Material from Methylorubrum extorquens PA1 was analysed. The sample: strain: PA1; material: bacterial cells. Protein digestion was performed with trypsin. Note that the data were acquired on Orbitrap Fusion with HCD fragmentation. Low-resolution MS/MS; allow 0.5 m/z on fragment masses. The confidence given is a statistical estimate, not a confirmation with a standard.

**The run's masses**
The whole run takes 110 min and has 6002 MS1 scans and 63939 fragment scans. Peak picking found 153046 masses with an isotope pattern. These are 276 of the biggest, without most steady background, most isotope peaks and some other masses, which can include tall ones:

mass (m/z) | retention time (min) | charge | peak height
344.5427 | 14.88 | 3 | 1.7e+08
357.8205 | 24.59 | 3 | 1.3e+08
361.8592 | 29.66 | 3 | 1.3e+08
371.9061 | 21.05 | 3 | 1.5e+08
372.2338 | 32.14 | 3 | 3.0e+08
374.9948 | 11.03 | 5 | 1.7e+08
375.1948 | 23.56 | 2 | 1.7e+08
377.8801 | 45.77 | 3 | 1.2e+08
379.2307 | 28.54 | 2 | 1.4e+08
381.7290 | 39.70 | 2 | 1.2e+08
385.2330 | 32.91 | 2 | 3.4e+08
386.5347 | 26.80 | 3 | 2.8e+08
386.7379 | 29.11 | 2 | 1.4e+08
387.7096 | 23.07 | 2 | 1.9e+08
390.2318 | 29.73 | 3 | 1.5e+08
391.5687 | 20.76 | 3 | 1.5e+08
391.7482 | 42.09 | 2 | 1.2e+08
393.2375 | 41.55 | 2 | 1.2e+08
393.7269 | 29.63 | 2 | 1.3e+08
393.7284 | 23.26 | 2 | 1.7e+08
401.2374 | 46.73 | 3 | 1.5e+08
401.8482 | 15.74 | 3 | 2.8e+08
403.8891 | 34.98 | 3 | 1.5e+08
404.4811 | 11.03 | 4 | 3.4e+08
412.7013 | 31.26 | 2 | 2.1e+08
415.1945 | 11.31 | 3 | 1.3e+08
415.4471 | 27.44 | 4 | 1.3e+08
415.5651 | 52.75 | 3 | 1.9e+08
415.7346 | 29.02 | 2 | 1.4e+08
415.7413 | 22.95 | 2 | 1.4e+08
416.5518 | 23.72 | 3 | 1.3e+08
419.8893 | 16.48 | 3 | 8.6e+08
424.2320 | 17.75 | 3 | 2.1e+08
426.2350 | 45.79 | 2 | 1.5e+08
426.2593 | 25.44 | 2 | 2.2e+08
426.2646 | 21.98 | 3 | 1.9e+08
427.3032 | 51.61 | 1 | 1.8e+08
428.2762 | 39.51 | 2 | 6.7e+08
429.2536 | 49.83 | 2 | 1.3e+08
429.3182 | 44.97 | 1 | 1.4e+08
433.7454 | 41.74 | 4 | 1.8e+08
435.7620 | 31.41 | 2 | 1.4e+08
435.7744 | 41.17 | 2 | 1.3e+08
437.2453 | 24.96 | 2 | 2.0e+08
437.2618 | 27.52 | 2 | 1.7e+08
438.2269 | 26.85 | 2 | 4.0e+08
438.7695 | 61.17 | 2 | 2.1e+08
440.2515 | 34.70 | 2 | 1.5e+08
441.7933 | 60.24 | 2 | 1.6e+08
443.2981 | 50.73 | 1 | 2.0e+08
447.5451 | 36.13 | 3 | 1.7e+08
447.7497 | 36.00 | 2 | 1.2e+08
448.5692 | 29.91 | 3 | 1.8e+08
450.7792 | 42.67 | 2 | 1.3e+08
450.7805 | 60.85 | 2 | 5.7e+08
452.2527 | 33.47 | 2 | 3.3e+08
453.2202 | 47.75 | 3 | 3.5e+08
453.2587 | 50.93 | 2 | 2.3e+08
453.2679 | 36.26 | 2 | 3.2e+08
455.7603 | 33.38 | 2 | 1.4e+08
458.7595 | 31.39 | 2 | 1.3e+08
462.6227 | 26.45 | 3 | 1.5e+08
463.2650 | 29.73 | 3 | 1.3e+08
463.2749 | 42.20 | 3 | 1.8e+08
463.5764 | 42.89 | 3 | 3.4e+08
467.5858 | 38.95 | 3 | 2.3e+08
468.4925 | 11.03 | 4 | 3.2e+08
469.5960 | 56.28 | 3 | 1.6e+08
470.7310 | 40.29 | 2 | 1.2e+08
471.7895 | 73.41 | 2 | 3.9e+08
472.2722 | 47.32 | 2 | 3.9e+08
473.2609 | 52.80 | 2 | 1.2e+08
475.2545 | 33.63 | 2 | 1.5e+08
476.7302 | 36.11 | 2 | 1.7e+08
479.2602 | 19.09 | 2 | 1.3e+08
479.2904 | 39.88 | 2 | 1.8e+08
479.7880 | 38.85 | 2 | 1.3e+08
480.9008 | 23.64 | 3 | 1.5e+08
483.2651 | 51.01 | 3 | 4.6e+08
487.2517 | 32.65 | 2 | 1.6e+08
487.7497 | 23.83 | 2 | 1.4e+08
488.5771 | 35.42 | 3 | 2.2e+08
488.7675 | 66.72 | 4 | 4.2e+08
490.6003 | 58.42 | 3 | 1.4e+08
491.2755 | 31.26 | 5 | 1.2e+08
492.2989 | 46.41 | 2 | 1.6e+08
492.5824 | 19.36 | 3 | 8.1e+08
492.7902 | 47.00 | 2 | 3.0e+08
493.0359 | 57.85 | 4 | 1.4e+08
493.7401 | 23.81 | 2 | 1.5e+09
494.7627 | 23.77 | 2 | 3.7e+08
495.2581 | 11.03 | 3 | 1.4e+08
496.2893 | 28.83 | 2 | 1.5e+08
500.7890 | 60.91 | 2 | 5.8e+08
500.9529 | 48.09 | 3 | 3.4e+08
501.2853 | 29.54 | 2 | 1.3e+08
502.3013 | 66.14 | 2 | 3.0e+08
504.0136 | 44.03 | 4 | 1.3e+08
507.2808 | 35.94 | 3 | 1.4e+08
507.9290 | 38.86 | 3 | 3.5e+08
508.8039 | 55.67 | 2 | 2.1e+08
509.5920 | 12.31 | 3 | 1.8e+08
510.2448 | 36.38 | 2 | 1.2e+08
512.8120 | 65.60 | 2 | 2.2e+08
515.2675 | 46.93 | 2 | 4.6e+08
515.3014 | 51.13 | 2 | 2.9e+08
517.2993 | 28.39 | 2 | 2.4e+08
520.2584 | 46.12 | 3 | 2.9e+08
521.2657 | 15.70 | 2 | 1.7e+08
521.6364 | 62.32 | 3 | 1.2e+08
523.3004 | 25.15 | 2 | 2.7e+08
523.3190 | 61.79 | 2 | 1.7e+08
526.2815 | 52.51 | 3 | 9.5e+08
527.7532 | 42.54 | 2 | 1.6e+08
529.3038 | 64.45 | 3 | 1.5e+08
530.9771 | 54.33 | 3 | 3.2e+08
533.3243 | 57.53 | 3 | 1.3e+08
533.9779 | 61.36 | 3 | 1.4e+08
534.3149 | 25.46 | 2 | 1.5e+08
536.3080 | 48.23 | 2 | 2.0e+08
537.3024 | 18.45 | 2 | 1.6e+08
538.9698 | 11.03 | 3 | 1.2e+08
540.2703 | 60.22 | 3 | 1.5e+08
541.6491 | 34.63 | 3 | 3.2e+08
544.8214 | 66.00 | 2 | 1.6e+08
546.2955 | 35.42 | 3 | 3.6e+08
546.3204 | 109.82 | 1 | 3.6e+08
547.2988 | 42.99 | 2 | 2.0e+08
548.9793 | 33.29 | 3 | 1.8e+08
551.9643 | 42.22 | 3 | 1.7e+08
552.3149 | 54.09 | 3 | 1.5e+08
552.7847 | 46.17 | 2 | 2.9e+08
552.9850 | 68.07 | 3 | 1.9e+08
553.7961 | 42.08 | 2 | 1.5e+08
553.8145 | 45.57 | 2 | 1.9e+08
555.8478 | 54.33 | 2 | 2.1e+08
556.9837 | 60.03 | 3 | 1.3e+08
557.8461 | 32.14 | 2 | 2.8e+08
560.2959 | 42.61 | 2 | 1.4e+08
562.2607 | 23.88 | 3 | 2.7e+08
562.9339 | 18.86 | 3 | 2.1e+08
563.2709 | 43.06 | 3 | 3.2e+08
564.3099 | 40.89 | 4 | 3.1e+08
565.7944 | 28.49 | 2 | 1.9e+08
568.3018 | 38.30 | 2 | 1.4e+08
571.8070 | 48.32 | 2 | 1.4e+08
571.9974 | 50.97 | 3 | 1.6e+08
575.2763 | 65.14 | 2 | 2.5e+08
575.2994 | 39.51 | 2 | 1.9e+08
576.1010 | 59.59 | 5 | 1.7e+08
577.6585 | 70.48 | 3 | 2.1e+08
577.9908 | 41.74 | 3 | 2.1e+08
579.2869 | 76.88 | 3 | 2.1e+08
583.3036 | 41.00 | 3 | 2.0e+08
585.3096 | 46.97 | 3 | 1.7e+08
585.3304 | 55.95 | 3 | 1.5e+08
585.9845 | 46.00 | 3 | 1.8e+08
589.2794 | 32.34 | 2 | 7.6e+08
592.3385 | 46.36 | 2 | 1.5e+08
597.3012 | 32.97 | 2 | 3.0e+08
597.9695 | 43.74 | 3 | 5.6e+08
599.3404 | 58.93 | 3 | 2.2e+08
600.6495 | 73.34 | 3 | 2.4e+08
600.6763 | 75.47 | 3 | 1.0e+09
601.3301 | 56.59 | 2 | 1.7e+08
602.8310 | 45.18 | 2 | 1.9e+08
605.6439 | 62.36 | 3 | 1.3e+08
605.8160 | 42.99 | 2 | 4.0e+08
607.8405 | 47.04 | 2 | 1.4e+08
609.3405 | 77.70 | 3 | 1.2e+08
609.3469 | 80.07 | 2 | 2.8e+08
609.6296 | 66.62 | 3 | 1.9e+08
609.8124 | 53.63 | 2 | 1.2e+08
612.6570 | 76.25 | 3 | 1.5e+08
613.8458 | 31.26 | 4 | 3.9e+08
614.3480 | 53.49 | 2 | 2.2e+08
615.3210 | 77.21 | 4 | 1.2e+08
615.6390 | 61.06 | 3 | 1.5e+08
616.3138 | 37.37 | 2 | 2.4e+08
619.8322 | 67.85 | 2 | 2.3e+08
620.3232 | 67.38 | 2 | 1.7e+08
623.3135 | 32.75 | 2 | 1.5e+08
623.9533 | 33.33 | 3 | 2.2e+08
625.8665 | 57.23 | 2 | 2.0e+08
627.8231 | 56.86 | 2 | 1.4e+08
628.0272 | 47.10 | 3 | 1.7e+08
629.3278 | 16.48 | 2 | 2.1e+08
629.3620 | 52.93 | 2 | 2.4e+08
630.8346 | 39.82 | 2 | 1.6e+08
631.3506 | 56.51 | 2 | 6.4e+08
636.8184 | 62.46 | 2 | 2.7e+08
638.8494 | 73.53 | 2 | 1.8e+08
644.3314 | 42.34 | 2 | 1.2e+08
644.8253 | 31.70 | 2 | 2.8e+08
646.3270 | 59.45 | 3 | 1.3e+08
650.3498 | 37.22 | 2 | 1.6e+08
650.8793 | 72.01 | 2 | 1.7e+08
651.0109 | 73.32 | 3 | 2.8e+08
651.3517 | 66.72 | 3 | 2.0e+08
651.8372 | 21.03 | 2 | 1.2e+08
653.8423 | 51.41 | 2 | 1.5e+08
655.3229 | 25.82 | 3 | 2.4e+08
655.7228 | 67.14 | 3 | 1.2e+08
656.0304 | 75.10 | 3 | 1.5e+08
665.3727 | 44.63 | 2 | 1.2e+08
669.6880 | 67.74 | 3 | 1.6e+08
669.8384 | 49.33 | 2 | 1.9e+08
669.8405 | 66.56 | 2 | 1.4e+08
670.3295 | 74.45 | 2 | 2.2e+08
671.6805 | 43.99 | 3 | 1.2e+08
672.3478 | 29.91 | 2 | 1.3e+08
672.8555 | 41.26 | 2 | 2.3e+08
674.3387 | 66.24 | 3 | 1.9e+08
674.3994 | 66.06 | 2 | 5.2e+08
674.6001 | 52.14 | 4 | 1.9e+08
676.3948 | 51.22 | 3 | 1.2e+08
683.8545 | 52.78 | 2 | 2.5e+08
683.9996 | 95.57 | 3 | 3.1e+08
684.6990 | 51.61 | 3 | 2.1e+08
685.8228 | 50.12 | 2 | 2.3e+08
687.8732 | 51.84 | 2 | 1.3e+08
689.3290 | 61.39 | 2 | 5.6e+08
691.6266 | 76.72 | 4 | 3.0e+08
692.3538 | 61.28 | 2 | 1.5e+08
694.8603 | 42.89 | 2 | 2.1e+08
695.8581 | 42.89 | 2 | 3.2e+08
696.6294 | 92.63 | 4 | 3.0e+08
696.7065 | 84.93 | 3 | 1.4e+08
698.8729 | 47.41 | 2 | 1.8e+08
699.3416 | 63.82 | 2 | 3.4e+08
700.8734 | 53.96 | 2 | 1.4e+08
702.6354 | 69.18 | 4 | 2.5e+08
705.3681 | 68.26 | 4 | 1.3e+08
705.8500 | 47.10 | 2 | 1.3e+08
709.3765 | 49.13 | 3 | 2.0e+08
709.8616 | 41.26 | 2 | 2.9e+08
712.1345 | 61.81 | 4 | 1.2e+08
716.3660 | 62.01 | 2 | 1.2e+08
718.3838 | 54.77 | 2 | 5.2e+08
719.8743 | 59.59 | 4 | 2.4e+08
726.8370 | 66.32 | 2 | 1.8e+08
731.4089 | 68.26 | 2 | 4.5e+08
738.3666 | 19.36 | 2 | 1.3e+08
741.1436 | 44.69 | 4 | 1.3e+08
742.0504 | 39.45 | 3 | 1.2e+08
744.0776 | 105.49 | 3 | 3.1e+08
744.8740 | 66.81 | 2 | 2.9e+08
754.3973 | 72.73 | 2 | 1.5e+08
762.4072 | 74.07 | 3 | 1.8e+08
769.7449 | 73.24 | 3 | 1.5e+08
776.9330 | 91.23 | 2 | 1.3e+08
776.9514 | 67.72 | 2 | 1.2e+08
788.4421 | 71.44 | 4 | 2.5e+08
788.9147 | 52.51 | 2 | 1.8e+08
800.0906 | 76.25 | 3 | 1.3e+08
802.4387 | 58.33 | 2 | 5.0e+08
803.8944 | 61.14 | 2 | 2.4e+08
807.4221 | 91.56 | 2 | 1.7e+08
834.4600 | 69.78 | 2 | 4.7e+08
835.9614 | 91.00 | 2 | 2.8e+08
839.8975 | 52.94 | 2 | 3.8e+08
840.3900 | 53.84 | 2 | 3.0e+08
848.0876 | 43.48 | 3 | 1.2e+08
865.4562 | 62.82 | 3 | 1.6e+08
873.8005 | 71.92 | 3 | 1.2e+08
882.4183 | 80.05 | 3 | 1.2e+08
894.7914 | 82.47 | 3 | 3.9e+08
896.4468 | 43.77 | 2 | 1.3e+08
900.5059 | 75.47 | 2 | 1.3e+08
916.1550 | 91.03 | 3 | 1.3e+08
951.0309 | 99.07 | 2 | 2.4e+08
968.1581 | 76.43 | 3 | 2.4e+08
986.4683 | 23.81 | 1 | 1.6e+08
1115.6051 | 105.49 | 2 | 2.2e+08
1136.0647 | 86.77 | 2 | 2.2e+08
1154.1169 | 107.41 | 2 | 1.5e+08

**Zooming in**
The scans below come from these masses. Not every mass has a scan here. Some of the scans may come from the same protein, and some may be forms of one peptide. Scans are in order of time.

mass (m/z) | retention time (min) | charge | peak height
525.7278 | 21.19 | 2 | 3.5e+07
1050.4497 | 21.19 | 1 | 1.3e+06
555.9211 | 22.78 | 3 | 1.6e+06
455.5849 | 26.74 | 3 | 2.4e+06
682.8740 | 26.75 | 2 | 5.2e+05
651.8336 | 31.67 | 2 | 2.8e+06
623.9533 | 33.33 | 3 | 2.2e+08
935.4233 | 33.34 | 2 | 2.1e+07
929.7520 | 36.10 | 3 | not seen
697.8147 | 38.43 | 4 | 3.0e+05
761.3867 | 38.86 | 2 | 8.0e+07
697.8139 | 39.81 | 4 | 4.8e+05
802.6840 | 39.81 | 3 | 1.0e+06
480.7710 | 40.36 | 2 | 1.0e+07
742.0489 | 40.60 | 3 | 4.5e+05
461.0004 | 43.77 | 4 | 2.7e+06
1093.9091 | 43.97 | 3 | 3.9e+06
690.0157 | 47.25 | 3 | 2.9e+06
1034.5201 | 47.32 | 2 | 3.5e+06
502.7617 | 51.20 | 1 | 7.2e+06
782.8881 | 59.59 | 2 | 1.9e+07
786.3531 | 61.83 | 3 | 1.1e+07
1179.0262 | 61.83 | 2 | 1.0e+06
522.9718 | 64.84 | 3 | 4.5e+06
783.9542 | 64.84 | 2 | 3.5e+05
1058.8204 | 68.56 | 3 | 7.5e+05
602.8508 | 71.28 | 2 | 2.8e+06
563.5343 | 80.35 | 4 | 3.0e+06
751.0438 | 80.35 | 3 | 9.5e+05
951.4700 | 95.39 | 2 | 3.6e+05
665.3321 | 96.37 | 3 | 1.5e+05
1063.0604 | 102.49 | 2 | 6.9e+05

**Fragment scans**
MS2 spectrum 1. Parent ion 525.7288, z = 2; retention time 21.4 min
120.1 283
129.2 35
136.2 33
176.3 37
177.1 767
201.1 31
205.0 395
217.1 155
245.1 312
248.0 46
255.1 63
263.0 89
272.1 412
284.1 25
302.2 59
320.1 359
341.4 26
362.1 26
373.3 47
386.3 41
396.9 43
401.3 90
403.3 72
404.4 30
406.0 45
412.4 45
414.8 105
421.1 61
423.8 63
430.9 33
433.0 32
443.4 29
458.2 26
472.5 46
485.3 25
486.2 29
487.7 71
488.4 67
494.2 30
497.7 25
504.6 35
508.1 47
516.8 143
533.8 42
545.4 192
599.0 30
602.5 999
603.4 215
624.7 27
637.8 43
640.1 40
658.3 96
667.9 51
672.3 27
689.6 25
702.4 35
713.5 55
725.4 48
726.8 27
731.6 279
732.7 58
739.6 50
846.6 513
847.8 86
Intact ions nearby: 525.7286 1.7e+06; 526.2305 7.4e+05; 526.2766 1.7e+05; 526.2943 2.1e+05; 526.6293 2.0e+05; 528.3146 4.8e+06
Peak annotations: 272.1 = y2, 401.3 = y3, 545.4 = y5, 602.5 = y6, 731.6 = y7, 846.6 = y8, 205.0 = b2, 320.1 = b3, 414.8 = y8-H2O 2+, 302.2 = b3-H2O, 177.1 = a2, 516.8 = p-H2O 2+, 120.1 = imm(F), 603.4 = y6 isotope, 732.7 = y7 isotope, 847.8 = y8 isotope
Proposed sequence: GFDEGGSEPR
Confidence in the match: firm, 99%

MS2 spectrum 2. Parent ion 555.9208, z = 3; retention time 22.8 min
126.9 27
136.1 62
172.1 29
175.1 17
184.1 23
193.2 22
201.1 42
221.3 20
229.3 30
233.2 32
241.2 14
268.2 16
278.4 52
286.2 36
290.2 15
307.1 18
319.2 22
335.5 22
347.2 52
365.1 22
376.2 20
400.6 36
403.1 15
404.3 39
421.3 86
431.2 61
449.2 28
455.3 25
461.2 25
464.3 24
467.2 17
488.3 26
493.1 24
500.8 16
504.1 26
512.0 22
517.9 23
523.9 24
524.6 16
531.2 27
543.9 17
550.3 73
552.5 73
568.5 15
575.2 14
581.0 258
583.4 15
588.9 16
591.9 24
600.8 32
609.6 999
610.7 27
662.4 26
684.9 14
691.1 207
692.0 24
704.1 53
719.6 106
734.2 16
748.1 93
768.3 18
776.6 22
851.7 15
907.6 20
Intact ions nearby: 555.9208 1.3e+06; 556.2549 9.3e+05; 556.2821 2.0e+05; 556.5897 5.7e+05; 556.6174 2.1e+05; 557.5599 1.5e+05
Peak annotations: 523.9 = y11 2+, 552.5 = y12 2+, 581.0 = y13 2+, 609.6 = y14 2+, 691.1 = y15 2+, 719.6 = y16 2+, 748.1 = y17 2+, 776.6 = y18 2+, 286.2 = b5, 449.2 = b6, 662.4 = b17 2+, 431.2 = b6-H2O, 488.3 = b7-H2O, 421.3 = a6, 136.1 = imm(Y)
Proposed sequence: GGGGGYGGGGGGGFDRGPAR
Confidence in the match: firm, 99%

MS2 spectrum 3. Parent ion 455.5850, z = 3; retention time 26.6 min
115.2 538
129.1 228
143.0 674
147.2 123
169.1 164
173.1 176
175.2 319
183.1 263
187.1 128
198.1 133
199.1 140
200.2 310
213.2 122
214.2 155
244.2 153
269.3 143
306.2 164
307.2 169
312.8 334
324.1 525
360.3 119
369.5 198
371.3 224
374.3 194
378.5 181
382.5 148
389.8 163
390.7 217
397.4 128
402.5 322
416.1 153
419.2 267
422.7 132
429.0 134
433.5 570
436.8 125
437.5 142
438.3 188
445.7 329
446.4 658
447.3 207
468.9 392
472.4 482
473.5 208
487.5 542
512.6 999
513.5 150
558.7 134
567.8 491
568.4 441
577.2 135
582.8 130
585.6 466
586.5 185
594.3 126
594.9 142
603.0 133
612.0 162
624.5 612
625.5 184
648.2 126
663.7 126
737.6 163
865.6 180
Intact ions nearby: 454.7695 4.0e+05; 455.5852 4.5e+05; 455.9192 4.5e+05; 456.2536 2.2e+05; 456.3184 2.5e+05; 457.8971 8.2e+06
Peak annotations: 175.2 = y1, 374.3 = y3, 487.5 = y4, 624.5 = y5, 737.6 = y6, 369.5 = y6 2+, 865.6 = y8, 433.5 = y8 2+, 468.9 = y9 2+, 512.6 = y10 2+, 612.0 = y12 2+, 143.0 = b2, 214.2 = b3, 371.3 = b9 2+, 115.2 = a2, 625.5 = y5 isotope
Proposed sequence: AAAQSAGALHLAQR
Confidence in the match: firm, 99%

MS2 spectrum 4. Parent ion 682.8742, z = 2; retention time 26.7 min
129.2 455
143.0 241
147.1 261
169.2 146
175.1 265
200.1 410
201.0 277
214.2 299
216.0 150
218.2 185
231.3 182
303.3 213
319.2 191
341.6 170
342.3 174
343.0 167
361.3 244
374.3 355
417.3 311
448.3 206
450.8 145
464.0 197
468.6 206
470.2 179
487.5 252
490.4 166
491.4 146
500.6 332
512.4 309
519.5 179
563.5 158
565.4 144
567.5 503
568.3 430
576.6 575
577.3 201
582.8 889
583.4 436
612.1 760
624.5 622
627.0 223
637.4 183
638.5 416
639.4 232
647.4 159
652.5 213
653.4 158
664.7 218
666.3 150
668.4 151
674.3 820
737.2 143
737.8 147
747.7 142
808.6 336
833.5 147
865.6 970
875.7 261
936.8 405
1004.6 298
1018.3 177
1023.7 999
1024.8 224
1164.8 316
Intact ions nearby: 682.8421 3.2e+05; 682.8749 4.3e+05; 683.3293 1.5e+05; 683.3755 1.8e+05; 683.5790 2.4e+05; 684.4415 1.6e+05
Same neutral mass as scan 3, at another charge and at about the same time. Shared peaks include that scan's b3, y1, y3, y4, y5, y8, y10 2+ and y12 2+.
Peak annotations: 175.1 = y1, 303.3 = y2, 374.3 = y3, 487.5 = y4, 624.5 = y5, 808.6 = y7, 865.6 = y8, 936.8 = y9, 1023.7 = y10, 512.4 = y10 2+, 576.6 = y11 2+, 612.1 = y12 2+, 647.4 = y13 2+, 143.0 = b2, 214.2 = b3, 342.3 = b4, 500.6 = b6, 674.3 = p-H2O 2+, 1024.8 = y10 isotope
Proposed sequence: AAAQSAGALHLAQR
Confidence in the match: firm, 99%

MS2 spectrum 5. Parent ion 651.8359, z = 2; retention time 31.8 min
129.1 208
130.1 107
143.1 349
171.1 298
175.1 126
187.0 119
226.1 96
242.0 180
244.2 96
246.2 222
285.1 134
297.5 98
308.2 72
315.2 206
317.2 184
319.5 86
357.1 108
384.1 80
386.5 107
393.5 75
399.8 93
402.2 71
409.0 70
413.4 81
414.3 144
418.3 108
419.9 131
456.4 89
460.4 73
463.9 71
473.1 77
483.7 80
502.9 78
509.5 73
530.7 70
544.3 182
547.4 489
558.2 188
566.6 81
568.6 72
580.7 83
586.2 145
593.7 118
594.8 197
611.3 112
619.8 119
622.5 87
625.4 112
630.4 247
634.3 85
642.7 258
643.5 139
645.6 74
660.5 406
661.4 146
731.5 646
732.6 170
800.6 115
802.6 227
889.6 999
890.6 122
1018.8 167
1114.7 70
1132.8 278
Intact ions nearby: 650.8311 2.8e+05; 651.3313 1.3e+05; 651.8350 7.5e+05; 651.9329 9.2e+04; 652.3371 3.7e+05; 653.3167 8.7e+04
Peak annotations: 175.1 = y1, 246.2 = y2, 317.2 = y3, 418.3 = y4, 547.4 = y5, 660.5 = y6, 731.5 = y7, 802.6 = y8, 402.2 = y8 2+, 889.6 = y9, 1018.8 = y10, 1132.8 = y12, 171.1 = b2, 285.1 = b4, 414.3 = b5, 1114.7 = y12-H2O, 625.4 = b8-H2O, 143.1 = a2, 473.1 = a6, 661.4 = y6 isotope, 732.6 = y7 isotope, 890.6 = y9 isotope
Proposed sequence: VAGGESAAIETAAR
Confidence in the match: firm, 99%

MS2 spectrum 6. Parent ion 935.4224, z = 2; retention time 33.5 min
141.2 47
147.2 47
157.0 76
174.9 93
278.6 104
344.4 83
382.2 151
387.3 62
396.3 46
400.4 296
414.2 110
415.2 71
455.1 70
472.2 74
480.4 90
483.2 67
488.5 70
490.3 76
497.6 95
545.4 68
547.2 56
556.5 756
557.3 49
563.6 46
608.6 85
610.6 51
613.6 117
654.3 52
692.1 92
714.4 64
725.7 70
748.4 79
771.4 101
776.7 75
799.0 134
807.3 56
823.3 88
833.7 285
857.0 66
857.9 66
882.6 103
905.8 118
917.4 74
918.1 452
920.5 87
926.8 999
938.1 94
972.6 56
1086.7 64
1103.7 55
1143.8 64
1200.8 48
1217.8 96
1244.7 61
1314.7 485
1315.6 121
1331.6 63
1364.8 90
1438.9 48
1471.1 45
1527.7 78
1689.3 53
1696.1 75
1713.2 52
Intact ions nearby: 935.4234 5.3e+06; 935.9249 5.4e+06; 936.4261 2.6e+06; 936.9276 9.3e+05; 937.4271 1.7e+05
Peak annotations: 400.4 = y4, 556.5 = y5, 1103.7 = y12, 1217.8 = y14, 776.7 = y18 2+, 833.7 = y20 2+, 490.3 = b7, 1314.7 = b17, 1527.7 = b19, 1696.1 = b21, 382.2 = y4-H2O, 972.6 = y10-NH3, 1086.7 = y12-NH3, 1143.8 = y13-NH3, 1200.8 = y14-NH3, 472.2 = b7-H2O, 920.5 = b13-H2O, 926.8 = p-H2O 2+, 1315.6 = b17 isotope
Proposed sequence: FGGGGGGYGGGGGGGFDRGPAR
Confidence in the match: good, 90%

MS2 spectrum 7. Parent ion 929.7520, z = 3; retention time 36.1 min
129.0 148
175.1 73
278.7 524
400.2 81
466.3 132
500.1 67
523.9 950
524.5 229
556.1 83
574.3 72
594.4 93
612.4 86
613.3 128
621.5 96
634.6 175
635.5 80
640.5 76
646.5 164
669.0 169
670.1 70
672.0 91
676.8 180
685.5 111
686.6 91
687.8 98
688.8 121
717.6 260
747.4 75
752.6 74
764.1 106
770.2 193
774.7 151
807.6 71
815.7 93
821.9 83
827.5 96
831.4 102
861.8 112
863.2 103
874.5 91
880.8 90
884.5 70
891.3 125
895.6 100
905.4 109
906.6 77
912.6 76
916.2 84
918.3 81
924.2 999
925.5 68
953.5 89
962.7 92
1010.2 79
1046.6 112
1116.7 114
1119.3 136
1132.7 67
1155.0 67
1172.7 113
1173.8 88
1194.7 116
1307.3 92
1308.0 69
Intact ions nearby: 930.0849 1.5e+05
Peak annotations: 175.1 = y1, 400.2 = y4, 278.7 = y5 2+, 1046.6 = y11, 523.9 = y11 2+, 880.8 = y32 3+, 918.3 = b11, 1116.7 = b28 2+, 1194.7 = b29 2+, 1307.3 = b32 2+, 556.1 = y20 3+ or y5, 861.8 = y21 2+ or y31 3+
Proposed sequence: FGGGGSAGGNRFGGGGGGYGGGGGGGFDRGPAR
Confidence in the match: good, 90%

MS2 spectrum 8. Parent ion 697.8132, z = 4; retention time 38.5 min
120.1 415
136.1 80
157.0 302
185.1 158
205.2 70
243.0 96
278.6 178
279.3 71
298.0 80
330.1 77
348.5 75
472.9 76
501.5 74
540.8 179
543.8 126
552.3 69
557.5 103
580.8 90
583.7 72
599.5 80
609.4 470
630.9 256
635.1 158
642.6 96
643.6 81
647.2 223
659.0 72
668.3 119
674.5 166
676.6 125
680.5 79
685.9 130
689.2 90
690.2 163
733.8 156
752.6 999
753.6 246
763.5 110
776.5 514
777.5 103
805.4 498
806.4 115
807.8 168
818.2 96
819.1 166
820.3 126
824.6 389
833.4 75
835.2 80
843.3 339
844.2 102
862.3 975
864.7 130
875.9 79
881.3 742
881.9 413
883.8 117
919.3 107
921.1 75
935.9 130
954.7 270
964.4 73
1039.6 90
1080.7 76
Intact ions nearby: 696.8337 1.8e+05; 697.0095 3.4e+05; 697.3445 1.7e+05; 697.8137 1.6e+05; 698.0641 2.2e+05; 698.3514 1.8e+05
Peak annotations: 278.6 = y5 2+, 552.3 = y12 2+, 580.8 = y13 2+, 609.4 = y14 2+, 776.5 = y18 2+, 833.4 = y20 2+, 935.9 = y22 2+, 752.6 = y26 3+, 881.3 = y32 3+, 205.2 = b2, 919.3 = b11, 676.6 = b17 2+, 157.0 = y1-H2O, 818.2 = y7 or y29-H2O 3+, 843.3 = b21 2+ or y30 3+, 862.3 = y21 2+ or y31 3+, 120.1 = imm(F), 136.1 = imm(Y)
Proposed sequence: FGGGGSAGGN(+0.98)RFGGGGGGYGGGGGGGFDRGPAR
Confidence in the match: speculative, 30%

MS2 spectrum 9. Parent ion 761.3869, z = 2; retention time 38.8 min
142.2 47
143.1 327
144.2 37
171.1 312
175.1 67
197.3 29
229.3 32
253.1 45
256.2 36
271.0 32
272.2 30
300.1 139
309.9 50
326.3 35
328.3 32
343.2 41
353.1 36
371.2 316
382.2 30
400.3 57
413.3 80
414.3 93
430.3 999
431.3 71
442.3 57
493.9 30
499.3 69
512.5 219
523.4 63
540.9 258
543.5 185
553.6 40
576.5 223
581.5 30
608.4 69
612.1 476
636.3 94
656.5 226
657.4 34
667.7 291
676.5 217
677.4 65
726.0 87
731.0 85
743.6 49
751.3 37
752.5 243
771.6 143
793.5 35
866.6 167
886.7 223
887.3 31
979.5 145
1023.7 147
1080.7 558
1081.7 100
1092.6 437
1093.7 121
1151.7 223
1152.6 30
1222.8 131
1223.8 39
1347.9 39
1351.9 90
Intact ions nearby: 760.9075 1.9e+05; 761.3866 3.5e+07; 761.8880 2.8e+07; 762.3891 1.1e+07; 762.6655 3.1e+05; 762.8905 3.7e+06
Peak annotations: 175.1 = y1, 430.3 = y4, 543.5 = y5, 656.5 = y6, 771.6 = y7, 886.7 = y8, 1023.7 = y9, 512.5 = y9 2+, 1080.7 = y10, 540.9 = y10 2+, 1151.7 = y11, 576.5 = y11 2+, 1222.8 = y12, 612.1 = y12 2+, 1351.9 = y13, 676.5 = y13 2+, 726.0 = y14 2+, 171.1 = b2, 300.1 = b3, 371.2 = b4, 442.3 = b5, 499.3 = b6, 636.3 = b7, 751.3 = b8, 866.6 = b9, 979.5 = b10, 1092.6 = b11, 1347.9 = b14, 413.3 = y4-NH3, 667.7 = y13-H2O 2+, 353.1 = b4-H2O, 143.1 = a2, 343.2 = a4, 414.3 = a5, 608.4 = a7, 752.5 = p-H2O 2+, 431.3 = y4 isotope, 657.4 = y6 isotope, 1081.7 = y10 isotope, 1093.7 = b11 isotope, 1152.6 = y11 isotope, 1223.8 = y12 isotope
Proposed sequence: AVEAAGHDDLLPGTR
Confidence in the match: firm, 99%

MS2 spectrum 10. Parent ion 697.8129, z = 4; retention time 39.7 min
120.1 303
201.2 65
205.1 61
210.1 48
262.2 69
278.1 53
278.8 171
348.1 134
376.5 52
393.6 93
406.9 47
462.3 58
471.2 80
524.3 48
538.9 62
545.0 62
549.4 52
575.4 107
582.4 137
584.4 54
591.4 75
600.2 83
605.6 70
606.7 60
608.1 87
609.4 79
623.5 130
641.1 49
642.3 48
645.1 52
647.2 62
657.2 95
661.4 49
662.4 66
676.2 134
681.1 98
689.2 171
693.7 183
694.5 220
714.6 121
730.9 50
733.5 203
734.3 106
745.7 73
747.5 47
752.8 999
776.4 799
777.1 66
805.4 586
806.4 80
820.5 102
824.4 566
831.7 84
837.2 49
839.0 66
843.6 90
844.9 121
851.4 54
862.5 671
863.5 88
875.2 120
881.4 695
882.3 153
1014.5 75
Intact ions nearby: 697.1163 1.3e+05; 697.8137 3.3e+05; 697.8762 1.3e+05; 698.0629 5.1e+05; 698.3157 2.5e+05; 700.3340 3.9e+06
Peak annotations: 278.8 = y5 2+, 609.4 = y14 2+, 776.4 = y18 2+, 714.6 = y24 3+, 733.5 = y25 3+, 752.8 = y26 3+, 881.4 = y32 3+, 205.1 = b2, 262.2 = b3, 591.4 = b8, 843.6 = b21 2+, 348.1 = a5, 676.2 = b17 2+ or y23 3+, 824.4 = y29 3+ or y20-H2O 2+, 693.7 = p-H2O 4+, 120.1 = imm(F)
Proposed sequence: FGGGGSAGGN(+0.98)RFGGGGGGYGGGGGGGFDRGPAR
Confidence in the match: speculative, 35%

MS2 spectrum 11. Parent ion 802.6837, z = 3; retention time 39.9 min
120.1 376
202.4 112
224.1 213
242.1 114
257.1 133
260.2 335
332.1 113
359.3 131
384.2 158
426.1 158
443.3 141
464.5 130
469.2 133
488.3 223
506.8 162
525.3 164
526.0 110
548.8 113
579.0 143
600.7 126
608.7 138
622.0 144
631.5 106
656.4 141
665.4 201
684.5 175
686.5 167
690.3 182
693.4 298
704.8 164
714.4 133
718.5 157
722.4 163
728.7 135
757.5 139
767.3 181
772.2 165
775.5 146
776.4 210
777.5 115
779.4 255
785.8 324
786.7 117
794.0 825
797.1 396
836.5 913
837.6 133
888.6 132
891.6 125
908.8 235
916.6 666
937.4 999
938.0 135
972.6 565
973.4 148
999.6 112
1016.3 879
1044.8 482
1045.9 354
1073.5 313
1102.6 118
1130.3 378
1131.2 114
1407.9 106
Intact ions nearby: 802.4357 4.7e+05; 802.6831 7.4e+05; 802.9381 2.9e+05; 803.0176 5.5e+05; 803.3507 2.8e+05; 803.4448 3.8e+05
Peak annotations: 665.4 = y7, 722.4 = y8, 779.4 = y9, 836.5 = y10, 999.6 = y11, 908.8 = y21 2+, 937.4 = y22 2+, 972.6 = y23 2+, 1016.3 = y24 2+, 1044.8 = y25 2+, 1130.3 = y28 2+, 1407.9 = b18, 785.8 = b19 2+, 797.1 = p-H2O 3+, 120.1 = imm(F), 837.6 = y10 isotope
Proposed sequence: FGGGGSAGGNRFGGGGGGYGGGGGGGFDR
Confidence in the match: good, 90%

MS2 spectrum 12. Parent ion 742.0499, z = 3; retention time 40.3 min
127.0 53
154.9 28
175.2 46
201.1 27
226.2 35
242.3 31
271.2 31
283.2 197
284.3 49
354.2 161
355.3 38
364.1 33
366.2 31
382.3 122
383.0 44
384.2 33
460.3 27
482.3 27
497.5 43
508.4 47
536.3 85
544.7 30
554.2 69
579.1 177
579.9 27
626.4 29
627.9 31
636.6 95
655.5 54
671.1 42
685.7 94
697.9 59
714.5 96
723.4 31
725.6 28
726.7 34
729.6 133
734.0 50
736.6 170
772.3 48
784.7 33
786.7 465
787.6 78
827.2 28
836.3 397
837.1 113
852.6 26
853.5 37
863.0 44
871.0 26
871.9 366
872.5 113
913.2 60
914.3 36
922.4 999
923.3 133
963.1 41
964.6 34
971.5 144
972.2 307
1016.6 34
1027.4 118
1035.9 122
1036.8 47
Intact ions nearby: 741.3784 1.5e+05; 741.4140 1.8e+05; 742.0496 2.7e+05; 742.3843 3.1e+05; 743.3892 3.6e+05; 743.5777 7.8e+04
Peak annotations: 175.2 = y1, 579.1 = y11 2+, 636.6 = y12 2+, 685.7 = y13 2+, 729.6 = y14 2+, 786.7 = y15 2+, 836.3 = y16 2+, 871.9 = y17 2+, 922.4 = y18 2+, 971.5 = y19 2+, 1035.9 = y20 2+, 283.2 = b3, 382.3 = b4, 554.2 = b6, 536.3 = b6-H2O, 127.0 = a2, 354.2 = a4
Proposed sequence: GPQVTAVNSVDTSTAEAAPPRR
Confidence in the match: firm, 99%

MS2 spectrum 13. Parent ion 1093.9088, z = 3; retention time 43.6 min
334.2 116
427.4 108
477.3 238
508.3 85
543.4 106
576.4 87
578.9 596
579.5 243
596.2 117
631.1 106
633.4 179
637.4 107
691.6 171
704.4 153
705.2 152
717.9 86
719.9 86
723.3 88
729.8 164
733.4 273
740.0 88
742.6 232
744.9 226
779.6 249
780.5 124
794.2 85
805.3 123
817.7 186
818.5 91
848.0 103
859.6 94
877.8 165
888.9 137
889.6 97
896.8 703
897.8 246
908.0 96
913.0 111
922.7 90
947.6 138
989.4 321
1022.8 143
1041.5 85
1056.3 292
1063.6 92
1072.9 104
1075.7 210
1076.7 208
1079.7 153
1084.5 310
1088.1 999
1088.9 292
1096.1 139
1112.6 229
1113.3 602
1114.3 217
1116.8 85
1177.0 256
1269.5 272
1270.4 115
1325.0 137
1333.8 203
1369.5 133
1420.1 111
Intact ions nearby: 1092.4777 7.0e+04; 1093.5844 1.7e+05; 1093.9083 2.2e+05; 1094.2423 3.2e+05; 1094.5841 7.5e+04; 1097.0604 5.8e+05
Peak annotations: 596.2 = y5, 334.2 = y6 2+, 578.9 = y11 2+, 922.7 = y18 2+, 1084.5 = y21 2+, 1177.0 = y23 2+, 1420.1 = y28 2+, 989.4 = y29 3+, 1022.8 = y30 3+, 543.4 = b5, 1112.6 = b11, 508.3 = y4-NH3, 742.6 = b7 or y22 3+, 1113.3 = y22 2+ or b22 2+, 1333.8 = y26 2+ or b27-H2O 2+, 1369.5 = y27 2+ or b28-H2O 2+, 1088.1 = p-H2O 3+
Proposed sequence: LTVQTAQGQKGPQVTAVN(+0.98)SVDTSTAEAAPPRR
Confidence in the match: fair, 65%

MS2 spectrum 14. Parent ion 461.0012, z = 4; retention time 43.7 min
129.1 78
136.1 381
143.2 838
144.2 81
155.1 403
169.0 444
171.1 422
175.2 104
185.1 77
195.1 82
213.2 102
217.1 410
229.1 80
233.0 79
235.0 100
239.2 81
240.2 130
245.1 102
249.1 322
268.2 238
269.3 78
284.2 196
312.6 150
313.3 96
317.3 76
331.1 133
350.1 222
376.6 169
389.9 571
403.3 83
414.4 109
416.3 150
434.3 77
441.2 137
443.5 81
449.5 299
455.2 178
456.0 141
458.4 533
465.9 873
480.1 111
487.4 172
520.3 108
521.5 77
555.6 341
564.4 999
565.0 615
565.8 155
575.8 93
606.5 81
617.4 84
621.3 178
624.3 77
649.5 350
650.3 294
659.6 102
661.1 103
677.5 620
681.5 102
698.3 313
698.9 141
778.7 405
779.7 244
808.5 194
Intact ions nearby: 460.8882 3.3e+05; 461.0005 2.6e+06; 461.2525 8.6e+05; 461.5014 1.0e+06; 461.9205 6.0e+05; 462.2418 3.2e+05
Peak annotations: 175.2 = y1, 317.3 = y3, 416.3 = y4, 487.4 = y5, 624.3 = y6, 681.5 = y7, 389.9 = y8 2+, 458.4 = y9 2+, 564.4 = y11 2+, 621.3 = y12 2+, 414.4 = y12 3+, 649.5 = y13 2+, 698.3 = y14 2+, 465.9 = y14 3+, 171.1 = b2, 284.2 = b3, 229.1 = y2-NH3, 143.2 = a2, 136.1 = imm(Y)
Proposed sequence: AVLYPGLPDHPGHAVAAR
Confidence in the match: firm, 99%

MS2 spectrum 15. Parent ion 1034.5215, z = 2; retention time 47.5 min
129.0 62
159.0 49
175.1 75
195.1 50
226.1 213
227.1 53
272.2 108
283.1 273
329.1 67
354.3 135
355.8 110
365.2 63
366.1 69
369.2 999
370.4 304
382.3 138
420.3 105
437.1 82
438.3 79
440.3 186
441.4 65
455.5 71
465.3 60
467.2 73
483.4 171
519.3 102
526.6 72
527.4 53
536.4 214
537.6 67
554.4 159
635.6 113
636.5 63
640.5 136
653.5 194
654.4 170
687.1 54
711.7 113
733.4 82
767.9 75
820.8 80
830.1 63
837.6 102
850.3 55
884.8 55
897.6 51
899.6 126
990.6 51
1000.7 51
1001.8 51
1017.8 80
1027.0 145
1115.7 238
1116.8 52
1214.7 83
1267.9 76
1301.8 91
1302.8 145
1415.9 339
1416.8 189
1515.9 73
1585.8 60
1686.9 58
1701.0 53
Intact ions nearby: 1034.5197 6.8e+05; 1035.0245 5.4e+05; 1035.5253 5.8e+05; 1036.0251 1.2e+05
Relative to scan 12, the neutral mass is about 156.10 Da lighter. Shared peaks include that scan's b3, b4, b6 and y1.
Peak annotations: 175.1 = y1, 272.2 = y2, 369.2 = y3, 440.3 = y4, 640.5 = y6, 711.7 = y7, 899.6 = y9, 1000.7 = y10, 1115.7 = y11, 1214.7 = y12, 1301.8 = y13, 1415.9 = y14, 1585.8 = y16, 1686.9 = y17, 283.1 = b3, 382.3 = b4, 483.4 = b5, 554.4 = b6, 653.5 = b7, 365.2 = b4-NH3, 465.3 = b5-H2O, 536.4 = b6-H2O, 635.6 = b7-H2O, 837.6 = b9-NH3, 354.3 = a4, 455.5 = a5, 370.4 = y3 isotope, 441.4 = y4 isotope, 1116.8 = y11 isotope, 1416.8 = y14 isotope
Proposed sequence: GPQVTAVNSVDTSTAEAAPPR
Confidence in the match: firm, 99%

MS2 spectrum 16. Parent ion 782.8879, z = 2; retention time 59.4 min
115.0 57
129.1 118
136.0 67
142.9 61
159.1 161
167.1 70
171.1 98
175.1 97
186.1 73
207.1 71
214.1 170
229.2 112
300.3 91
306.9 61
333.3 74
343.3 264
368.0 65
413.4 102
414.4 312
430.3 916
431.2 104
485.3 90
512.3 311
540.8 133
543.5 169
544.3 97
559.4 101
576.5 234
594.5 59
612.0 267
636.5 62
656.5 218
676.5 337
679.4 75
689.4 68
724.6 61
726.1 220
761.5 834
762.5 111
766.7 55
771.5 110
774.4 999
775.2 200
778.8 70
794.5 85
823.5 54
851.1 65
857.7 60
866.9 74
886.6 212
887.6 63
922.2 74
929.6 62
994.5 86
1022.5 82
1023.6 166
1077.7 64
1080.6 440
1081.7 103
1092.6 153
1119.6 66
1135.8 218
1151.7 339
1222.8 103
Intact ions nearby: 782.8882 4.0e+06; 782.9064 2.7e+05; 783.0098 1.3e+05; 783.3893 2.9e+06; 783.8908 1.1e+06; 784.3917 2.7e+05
Compared with scan 9, this peptide measures about 43.00 Da heavier. The peaks in common include that scan's y10, y10 2+, y11, y11 2+, y12, y12 2+, y13 2+ and y14 2+. Shifted by that mass: that scan's b2 to 214.1, b3 to 343.3, b4 to 414.4, b5 to 485.3, b7 to 679.4.
Peak annotations: 175.1 = y1, 333.3 = y3, 430.3 = y4, 543.5 = y5, 656.5 = y6, 771.5 = y7, 886.6 = y8, 1023.6 = y9, 1080.6 = y10, 540.8 = y10 2+, 1151.7 = y11, 576.5 = y11 2+, 1222.8 = y12, 612.0 = y12 2+, 676.5 = y13 2+, 726.1 = y14 2+, 115.0 = b1, 214.1 = b2, 343.3 = b3, 414.4 = b4, 485.3 = b5, 679.4 = b7, 794.5 = b8, 1022.5 = b10, 1135.8 = b11, 413.4 = y4-NH3, 186.1 = a2, 431.2 = y4 isotope, 887.6 = y8 isotope, 1081.7 = y10 isotope
Proposed sequence: (+43.01)-AVEAAGHDDLLPGTR
Confidence in the match: good, 85%

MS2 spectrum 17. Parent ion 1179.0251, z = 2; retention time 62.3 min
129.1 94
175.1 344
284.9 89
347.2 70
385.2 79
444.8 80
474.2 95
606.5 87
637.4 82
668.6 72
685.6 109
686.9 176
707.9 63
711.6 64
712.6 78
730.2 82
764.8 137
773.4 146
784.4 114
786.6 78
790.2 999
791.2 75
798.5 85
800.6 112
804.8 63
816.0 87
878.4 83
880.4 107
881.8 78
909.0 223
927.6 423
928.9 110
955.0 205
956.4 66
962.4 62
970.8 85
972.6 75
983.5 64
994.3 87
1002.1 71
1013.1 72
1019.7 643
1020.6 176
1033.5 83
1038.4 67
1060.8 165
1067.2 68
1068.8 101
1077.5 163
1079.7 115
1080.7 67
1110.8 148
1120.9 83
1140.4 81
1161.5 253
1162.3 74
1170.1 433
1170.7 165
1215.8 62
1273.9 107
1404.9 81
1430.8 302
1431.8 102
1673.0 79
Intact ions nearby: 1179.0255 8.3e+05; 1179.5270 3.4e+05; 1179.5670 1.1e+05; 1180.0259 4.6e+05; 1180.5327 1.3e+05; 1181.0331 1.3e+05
Peak annotations: 175.1 = y1, 347.2 = y3, 685.6 = y7, 798.5 = y8, 927.6 = y9, 790.2 = y14 2+, 955.0 = y18 2+, 1019.7 = y19 2+, 1430.8 = b13, 1673.0 = b15, 474.2 = y5-NH3, 668.6 = y7-NH3, 1170.1 = p-H2O 2+, 1431.8 = b13 isotope
Proposed sequence: GFDEGGSEPRWPDELPPSGGDR
Confidence in the match: good, 90%

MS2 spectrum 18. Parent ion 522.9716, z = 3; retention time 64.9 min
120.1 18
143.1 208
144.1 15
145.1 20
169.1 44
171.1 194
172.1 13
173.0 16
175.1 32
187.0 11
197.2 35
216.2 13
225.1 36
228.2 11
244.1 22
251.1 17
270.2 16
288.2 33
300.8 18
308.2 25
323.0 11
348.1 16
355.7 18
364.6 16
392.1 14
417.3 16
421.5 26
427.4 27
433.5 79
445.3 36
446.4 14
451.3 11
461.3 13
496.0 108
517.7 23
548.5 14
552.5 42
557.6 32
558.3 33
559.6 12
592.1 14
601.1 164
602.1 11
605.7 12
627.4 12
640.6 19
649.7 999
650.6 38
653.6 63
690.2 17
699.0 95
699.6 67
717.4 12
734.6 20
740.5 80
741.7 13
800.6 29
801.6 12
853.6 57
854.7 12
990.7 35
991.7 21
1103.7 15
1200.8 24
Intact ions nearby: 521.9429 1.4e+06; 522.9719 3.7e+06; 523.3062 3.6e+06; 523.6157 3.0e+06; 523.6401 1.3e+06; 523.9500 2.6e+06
Peak annotations: 175.1 = y1, 288.2 = y2, 653.6 = y5, 740.5 = y6, 853.6 = y7, 990.7 = y8, 496.0 = y8 2+, 1200.8 = y10, 601.1 = y10 2+, 649.7 = y11 2+, 699.0 = y12 2+, 171.1 = b2, 143.1 = a2, 741.7 = y6 isotope, 854.7 = y7 isotope, 991.7 = y8 isotope
Proposed sequence: AVVPPLHLSTTYLR
Confidence in the match: firm, 99%

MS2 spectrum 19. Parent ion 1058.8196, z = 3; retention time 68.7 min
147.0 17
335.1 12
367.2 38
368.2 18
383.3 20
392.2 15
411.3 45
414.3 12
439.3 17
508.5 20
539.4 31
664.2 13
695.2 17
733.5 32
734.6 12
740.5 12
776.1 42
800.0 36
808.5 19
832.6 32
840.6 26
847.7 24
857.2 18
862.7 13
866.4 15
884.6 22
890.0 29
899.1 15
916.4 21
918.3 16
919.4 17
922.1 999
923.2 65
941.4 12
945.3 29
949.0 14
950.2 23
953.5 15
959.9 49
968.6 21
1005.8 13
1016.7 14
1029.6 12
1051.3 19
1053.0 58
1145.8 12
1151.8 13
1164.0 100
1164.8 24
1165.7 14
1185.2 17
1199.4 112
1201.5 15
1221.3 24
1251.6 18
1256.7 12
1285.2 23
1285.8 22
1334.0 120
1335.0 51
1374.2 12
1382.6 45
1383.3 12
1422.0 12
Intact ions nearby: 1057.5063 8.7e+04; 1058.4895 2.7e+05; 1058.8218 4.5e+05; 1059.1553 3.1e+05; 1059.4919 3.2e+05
Peak annotations: 1199.4 = y11, 922.1 = y26 3+, 1164.0 = y22-H2O 2+, 1053.0 = p-H2O 3+
Proposed sequence: AKPLHLLGYGDDGEAEPDPGHDPRMEEASA
Confidence in the match: tentative, 60%

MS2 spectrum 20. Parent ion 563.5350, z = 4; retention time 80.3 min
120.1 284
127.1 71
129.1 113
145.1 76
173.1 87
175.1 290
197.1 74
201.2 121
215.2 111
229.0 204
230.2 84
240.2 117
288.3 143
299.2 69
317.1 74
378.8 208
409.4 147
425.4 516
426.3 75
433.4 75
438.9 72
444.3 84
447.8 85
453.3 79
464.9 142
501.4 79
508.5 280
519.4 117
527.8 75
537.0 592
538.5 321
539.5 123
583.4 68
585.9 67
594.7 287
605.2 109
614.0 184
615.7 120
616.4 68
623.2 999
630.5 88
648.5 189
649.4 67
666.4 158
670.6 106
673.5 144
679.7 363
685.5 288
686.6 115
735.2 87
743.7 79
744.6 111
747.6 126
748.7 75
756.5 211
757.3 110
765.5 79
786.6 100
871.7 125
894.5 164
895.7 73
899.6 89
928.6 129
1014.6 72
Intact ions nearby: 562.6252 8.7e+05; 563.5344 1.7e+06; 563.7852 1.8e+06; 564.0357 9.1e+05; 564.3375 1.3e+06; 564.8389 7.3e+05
Peak annotations: 175.1 = y1, 288.3 = y2, 425.4 = y3, 538.5 = y4, 685.5 = y5, 756.5 = y6, 378.8 = y6 2+, 871.7 = y7, 928.6 = y8, 464.9 = y8 2+, 508.5 = y9 2+, 537.0 = y10 2+, 594.7 = y11 2+, 623.2 = y12 2+, 679.7 = y13 2+, 453.3 = y13 3+, 519.4 = b5, 666.4 = b6, 765.5 = b7, 894.5 = b8, 614.0 = y12-H2O 2+, 240.2 = b2-H2O, 444.3 = b4-H2O, 501.4 = b5-H2O, 120.1 = imm(F), 426.3 = y3 isotope, 539.5 = y4 isotope, 686.6 = y5 isotope, 757.3 = y6 isotope
Proposed sequence: EKGFGFVELGDGSGDAFLHIR
Confidence in the match: firm, 99%

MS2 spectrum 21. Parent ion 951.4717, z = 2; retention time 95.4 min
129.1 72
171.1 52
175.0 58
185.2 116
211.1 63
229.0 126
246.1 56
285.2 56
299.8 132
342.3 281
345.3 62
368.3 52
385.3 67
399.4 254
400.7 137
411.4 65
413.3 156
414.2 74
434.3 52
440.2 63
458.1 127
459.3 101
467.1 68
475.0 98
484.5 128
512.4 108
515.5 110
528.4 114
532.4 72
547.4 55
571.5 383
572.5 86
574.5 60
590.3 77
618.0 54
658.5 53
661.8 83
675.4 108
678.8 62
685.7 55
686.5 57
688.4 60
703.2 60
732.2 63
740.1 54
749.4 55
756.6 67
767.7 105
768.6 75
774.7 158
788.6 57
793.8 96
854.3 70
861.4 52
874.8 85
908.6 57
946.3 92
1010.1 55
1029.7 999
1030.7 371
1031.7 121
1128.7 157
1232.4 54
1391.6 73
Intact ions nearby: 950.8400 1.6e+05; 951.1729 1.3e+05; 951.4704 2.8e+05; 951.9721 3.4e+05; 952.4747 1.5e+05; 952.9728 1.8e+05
Peak annotations: 345.3 = y3, 571.5 = y5, 686.5 = y6, 467.1 = y8 2+, 1029.7 = y9, 515.5 = y9 2+, 1128.7 = y10, 229.0 = b2, 342.3 = b3, 413.3 = b4, 512.4 = b5, 774.7 = b7, 458.1 = y8-H2O 2+, 211.1 = b2-H2O, 756.6 = b7-H2O, 385.3 = a4, 484.5 = a5, 572.5 = y5 isotope, 1030.7 = y9 isotope
Proposed sequence: LDLAVDFVPMDDPEAVR
Confidence in the match: firm, 99%

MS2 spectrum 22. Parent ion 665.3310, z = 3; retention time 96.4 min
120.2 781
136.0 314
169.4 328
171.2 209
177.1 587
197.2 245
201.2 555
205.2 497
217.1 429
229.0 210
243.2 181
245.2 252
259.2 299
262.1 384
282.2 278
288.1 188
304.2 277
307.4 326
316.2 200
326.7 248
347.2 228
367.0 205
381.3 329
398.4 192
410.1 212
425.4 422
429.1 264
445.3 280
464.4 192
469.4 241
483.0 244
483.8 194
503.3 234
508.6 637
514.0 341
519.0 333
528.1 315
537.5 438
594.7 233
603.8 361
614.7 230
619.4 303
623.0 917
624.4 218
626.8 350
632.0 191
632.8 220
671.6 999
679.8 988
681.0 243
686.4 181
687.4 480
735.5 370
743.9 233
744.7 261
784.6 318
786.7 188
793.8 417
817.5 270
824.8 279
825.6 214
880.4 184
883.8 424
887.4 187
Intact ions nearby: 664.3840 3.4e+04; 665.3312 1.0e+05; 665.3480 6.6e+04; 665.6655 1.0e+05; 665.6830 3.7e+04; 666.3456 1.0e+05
Relative to scan 20, the neutral mass is about 257.14 Da lighter. Recurring here: scan 20's y2, y3, y9 2+, y11 2+, y12 2+ and y13 2+. Moved by the same mass: that scan's b5 to 262.1 (b3 here).
Peak annotations: 288.1 = y2, 425.4 = y3, 508.6 = y9 2+, 594.7 = y11 2+, 623.0 = y12 2+, 679.8 = y13 2+, 743.9 = y14 2+, 793.8 = y15 2+, 205.2 = b2, 262.1 = b3, 177.1 = a2, 120.2 = imm(F)
Proposed sequence: GFGFVELGDGSGDAFLHIR
Confidence in the match: firm, 99%

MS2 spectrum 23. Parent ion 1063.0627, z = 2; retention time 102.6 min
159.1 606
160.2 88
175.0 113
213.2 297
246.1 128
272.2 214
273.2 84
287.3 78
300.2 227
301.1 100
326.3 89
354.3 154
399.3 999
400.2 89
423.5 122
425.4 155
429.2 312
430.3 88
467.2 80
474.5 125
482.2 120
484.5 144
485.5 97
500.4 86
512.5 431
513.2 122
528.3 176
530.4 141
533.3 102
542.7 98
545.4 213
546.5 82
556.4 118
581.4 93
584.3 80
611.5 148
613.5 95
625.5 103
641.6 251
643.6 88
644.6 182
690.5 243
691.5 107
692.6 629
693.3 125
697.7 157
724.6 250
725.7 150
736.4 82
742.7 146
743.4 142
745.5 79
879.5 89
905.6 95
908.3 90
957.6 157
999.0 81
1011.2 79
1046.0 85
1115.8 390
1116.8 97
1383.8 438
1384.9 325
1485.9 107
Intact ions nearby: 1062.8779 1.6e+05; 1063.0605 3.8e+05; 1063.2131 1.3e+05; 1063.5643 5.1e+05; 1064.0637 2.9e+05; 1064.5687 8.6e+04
Peak annotations: 246.1 = y2, 474.5 = y4, 545.4 = y5, 644.6 = y6, 745.5 = y7, 905.6 = y8, 1115.8 = y10, 1383.8 = y13, 692.6 = y13 2+, 213.2 = b2, 399.3 = b3, 512.5 = b4, 641.6 = b5, 742.7 = b6, 528.3 = y5-NH3, 724.6 = b6-H2O, 484.5 = a4, 613.5 = a5, 159.1 = imm(W), 400.2 = b3 isotope, 546.5 = y5 isotope, 725.7 = b6-H2O isotope, 1116.8 = y10 isotope, 1384.9 = y13 isotope
Proposed sequence: LVWIETPGNPLC(+57.02)TVADIAR
Confidence in the match: firm, 99%

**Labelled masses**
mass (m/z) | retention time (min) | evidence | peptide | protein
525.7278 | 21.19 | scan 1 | GFDEGGSEPR | Putative transcriptional regulator, cold shock protein (A0A1P8QSU0)
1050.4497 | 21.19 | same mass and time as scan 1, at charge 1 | GFDEGGSEPR | Putative transcriptional regulator, cold shock protein (A0A1P8QSU0)
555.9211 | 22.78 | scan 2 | GGGGGYGGGGGGGFDRGPAR | Putative transcriptional regulator, cold shock protein (A0A1P8QSU0)
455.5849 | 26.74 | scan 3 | AAAQSAGALHLAQR | Putative cystathionine gamma-synthase, PLP-dependent (MetB) (A0A2N9AQA8)
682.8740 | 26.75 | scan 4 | AAAQSAGALHLAQR | Putative cystathionine gamma-synthase, PLP-dependent (MetB) (A0A2N9AQA8)
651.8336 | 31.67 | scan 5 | VAGGESAAIETAAR | Putative cystathionine gamma-synthase, PLP-dependent (MetB) (A0A2N9AQA8)
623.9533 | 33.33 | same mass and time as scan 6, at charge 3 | FGGGGGGYGGGGGGGFDRGPAR | Putative transcriptional regulator, cold shock protein (A0A1P8QSU0)
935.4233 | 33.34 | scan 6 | FGGGGGGYGGGGGGGFDRGPAR | Putative transcriptional regulator, cold shock protein (A0A1P8QSU0)
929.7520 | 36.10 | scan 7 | FGGGGSAGGNRFGGGGGGYGGGGGGGFDRGPAR | Putative transcriptional regulator, cold shock protein (A0A1P8QSU0)
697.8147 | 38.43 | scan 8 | FGGGGSAGGN(+0.98)RFGGGGGGYGGGGGGGFDRGPAR (only a guess) | Putative transcriptional regulator, cold shock protein (A0A1P8QSU0), if the peptide is right
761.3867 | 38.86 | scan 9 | AVEAAGHDDLLPGTR | Putative transcriptional regulator, cold shock protein (A0A1P8QSU0)
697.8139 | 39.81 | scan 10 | FGGGGSAGGN(+0.98)RFGGGGGGYGGGGGGGFDRGPAR (only a guess) | Putative transcriptional regulator, cold shock protein (A0A1P8QSU0), if the peptide is right
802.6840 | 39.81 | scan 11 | FGGGGSAGGNRFGGGGGGYGGGGGGGFDR | Putative transcriptional regulator, cold shock protein (A0A1P8QSU0)
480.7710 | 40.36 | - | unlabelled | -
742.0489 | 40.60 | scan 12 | GPQVTAVNSVDTSTAEAAPPRR | Putative transcriptional regulator, cold shock protein (A0A1P8QSU0)
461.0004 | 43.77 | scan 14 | AVLYPGLPDHPGHAVAAR | Putative cystathionine gamma-synthase, PLP-dependent (MetB) (A0A2N9AQA8)
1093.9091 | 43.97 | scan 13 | LTVQTAQGQKGPQVTAVN(+0.98)SVDTSTAEAAPPRR (uncertain) | Putative transcriptional regulator, cold shock protein (A0A1P8QSU0), if the peptide is right
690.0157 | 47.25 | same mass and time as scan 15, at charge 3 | GPQVTAVNSVDTSTAEAAPPR | Putative transcriptional regulator, cold shock protein (A0A1P8QSU0)
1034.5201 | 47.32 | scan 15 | GPQVTAVNSVDTSTAEAAPPR | Putative transcriptional regulator, cold shock protein (A0A1P8QSU0)
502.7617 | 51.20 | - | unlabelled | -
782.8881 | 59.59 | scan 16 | (+43.01)-AVEAAGHDDLLPGTR | Putative transcriptional regulator, cold shock protein (A0A1P8QSU0)
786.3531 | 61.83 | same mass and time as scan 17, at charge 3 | GFDEGGSEPRWPDELPPSGGDR | Putative transcriptional regulator, cold shock protein (A0A1P8QSU0)
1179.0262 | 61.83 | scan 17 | GFDEGGSEPRWPDELPPSGGDR | Putative transcriptional regulator, cold shock protein (A0A1P8QSU0)
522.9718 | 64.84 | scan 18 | AVVPPLHLSTTYLR | Putative cystathionine gamma-synthase, PLP-dependent (MetB) (A0A2N9AQA8)
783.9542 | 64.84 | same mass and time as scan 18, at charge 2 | AVVPPLHLSTTYLR | Putative cystathionine gamma-synthase, PLP-dependent (MetB) (A0A2N9AQA8)
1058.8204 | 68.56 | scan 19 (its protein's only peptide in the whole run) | AKPLHLLGYGDDGEAEPDPGHDPRMEEASA (uncertain) | Uncharacterized protein (A0A2N9AP67), if the peptide is right (rests on one peptide)
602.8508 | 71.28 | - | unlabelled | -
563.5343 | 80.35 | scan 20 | EKGFGFVELGDGSGDAFLHIR | Putative transcriptional regulator, cold shock protein (A0A1P8QSU0)
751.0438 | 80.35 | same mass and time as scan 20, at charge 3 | EKGFGFVELGDGSGDAFLHIR | Putative transcriptional regulator, cold shock protein (A0A1P8QSU0)
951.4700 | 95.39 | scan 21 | LDLAVDFVPMDDPEAVR | Putative cystathionine gamma-synthase, PLP-dependent (MetB) (A0A2N9AQA8)
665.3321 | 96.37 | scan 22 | GFGFVELGDGSGDAFLHIR | Putative transcriptional regulator, cold shock protein (A0A1P8QSU0)
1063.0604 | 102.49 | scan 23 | LVWIETPGNPLC(+57.02)TVADIAR | Putative cystathionine gamma-synthase, PLP-dependent (MetB) (A0A2N9AQA8)

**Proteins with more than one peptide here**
- Scans 1, 2, 6, 7, 9, 11, 12, 15, 16, 17, 20 and 22: 11 peptides of Putative transcriptional regulator, cold shock protein (TK0001_2794, A0A1P8QSU0, Methylorubrum extorquens). These scans cover residues 14-68, 88-123 and 134-155 of its 279 residues. Scans 8, 10 and 13 may belong here too.
- Scans 3, 4, 5, 14, 18, 21 and 23: 6 peptides of Putative cystathionine gamma-synthase, PLP-dependent (MetB) (TK0001_2924, A0A2N9AQA8, Methylorubrum extorquens). These scans cover residues 47-60, 141-157, 167-185, 280-293, 302-319 and 333-346 of its 409 residues.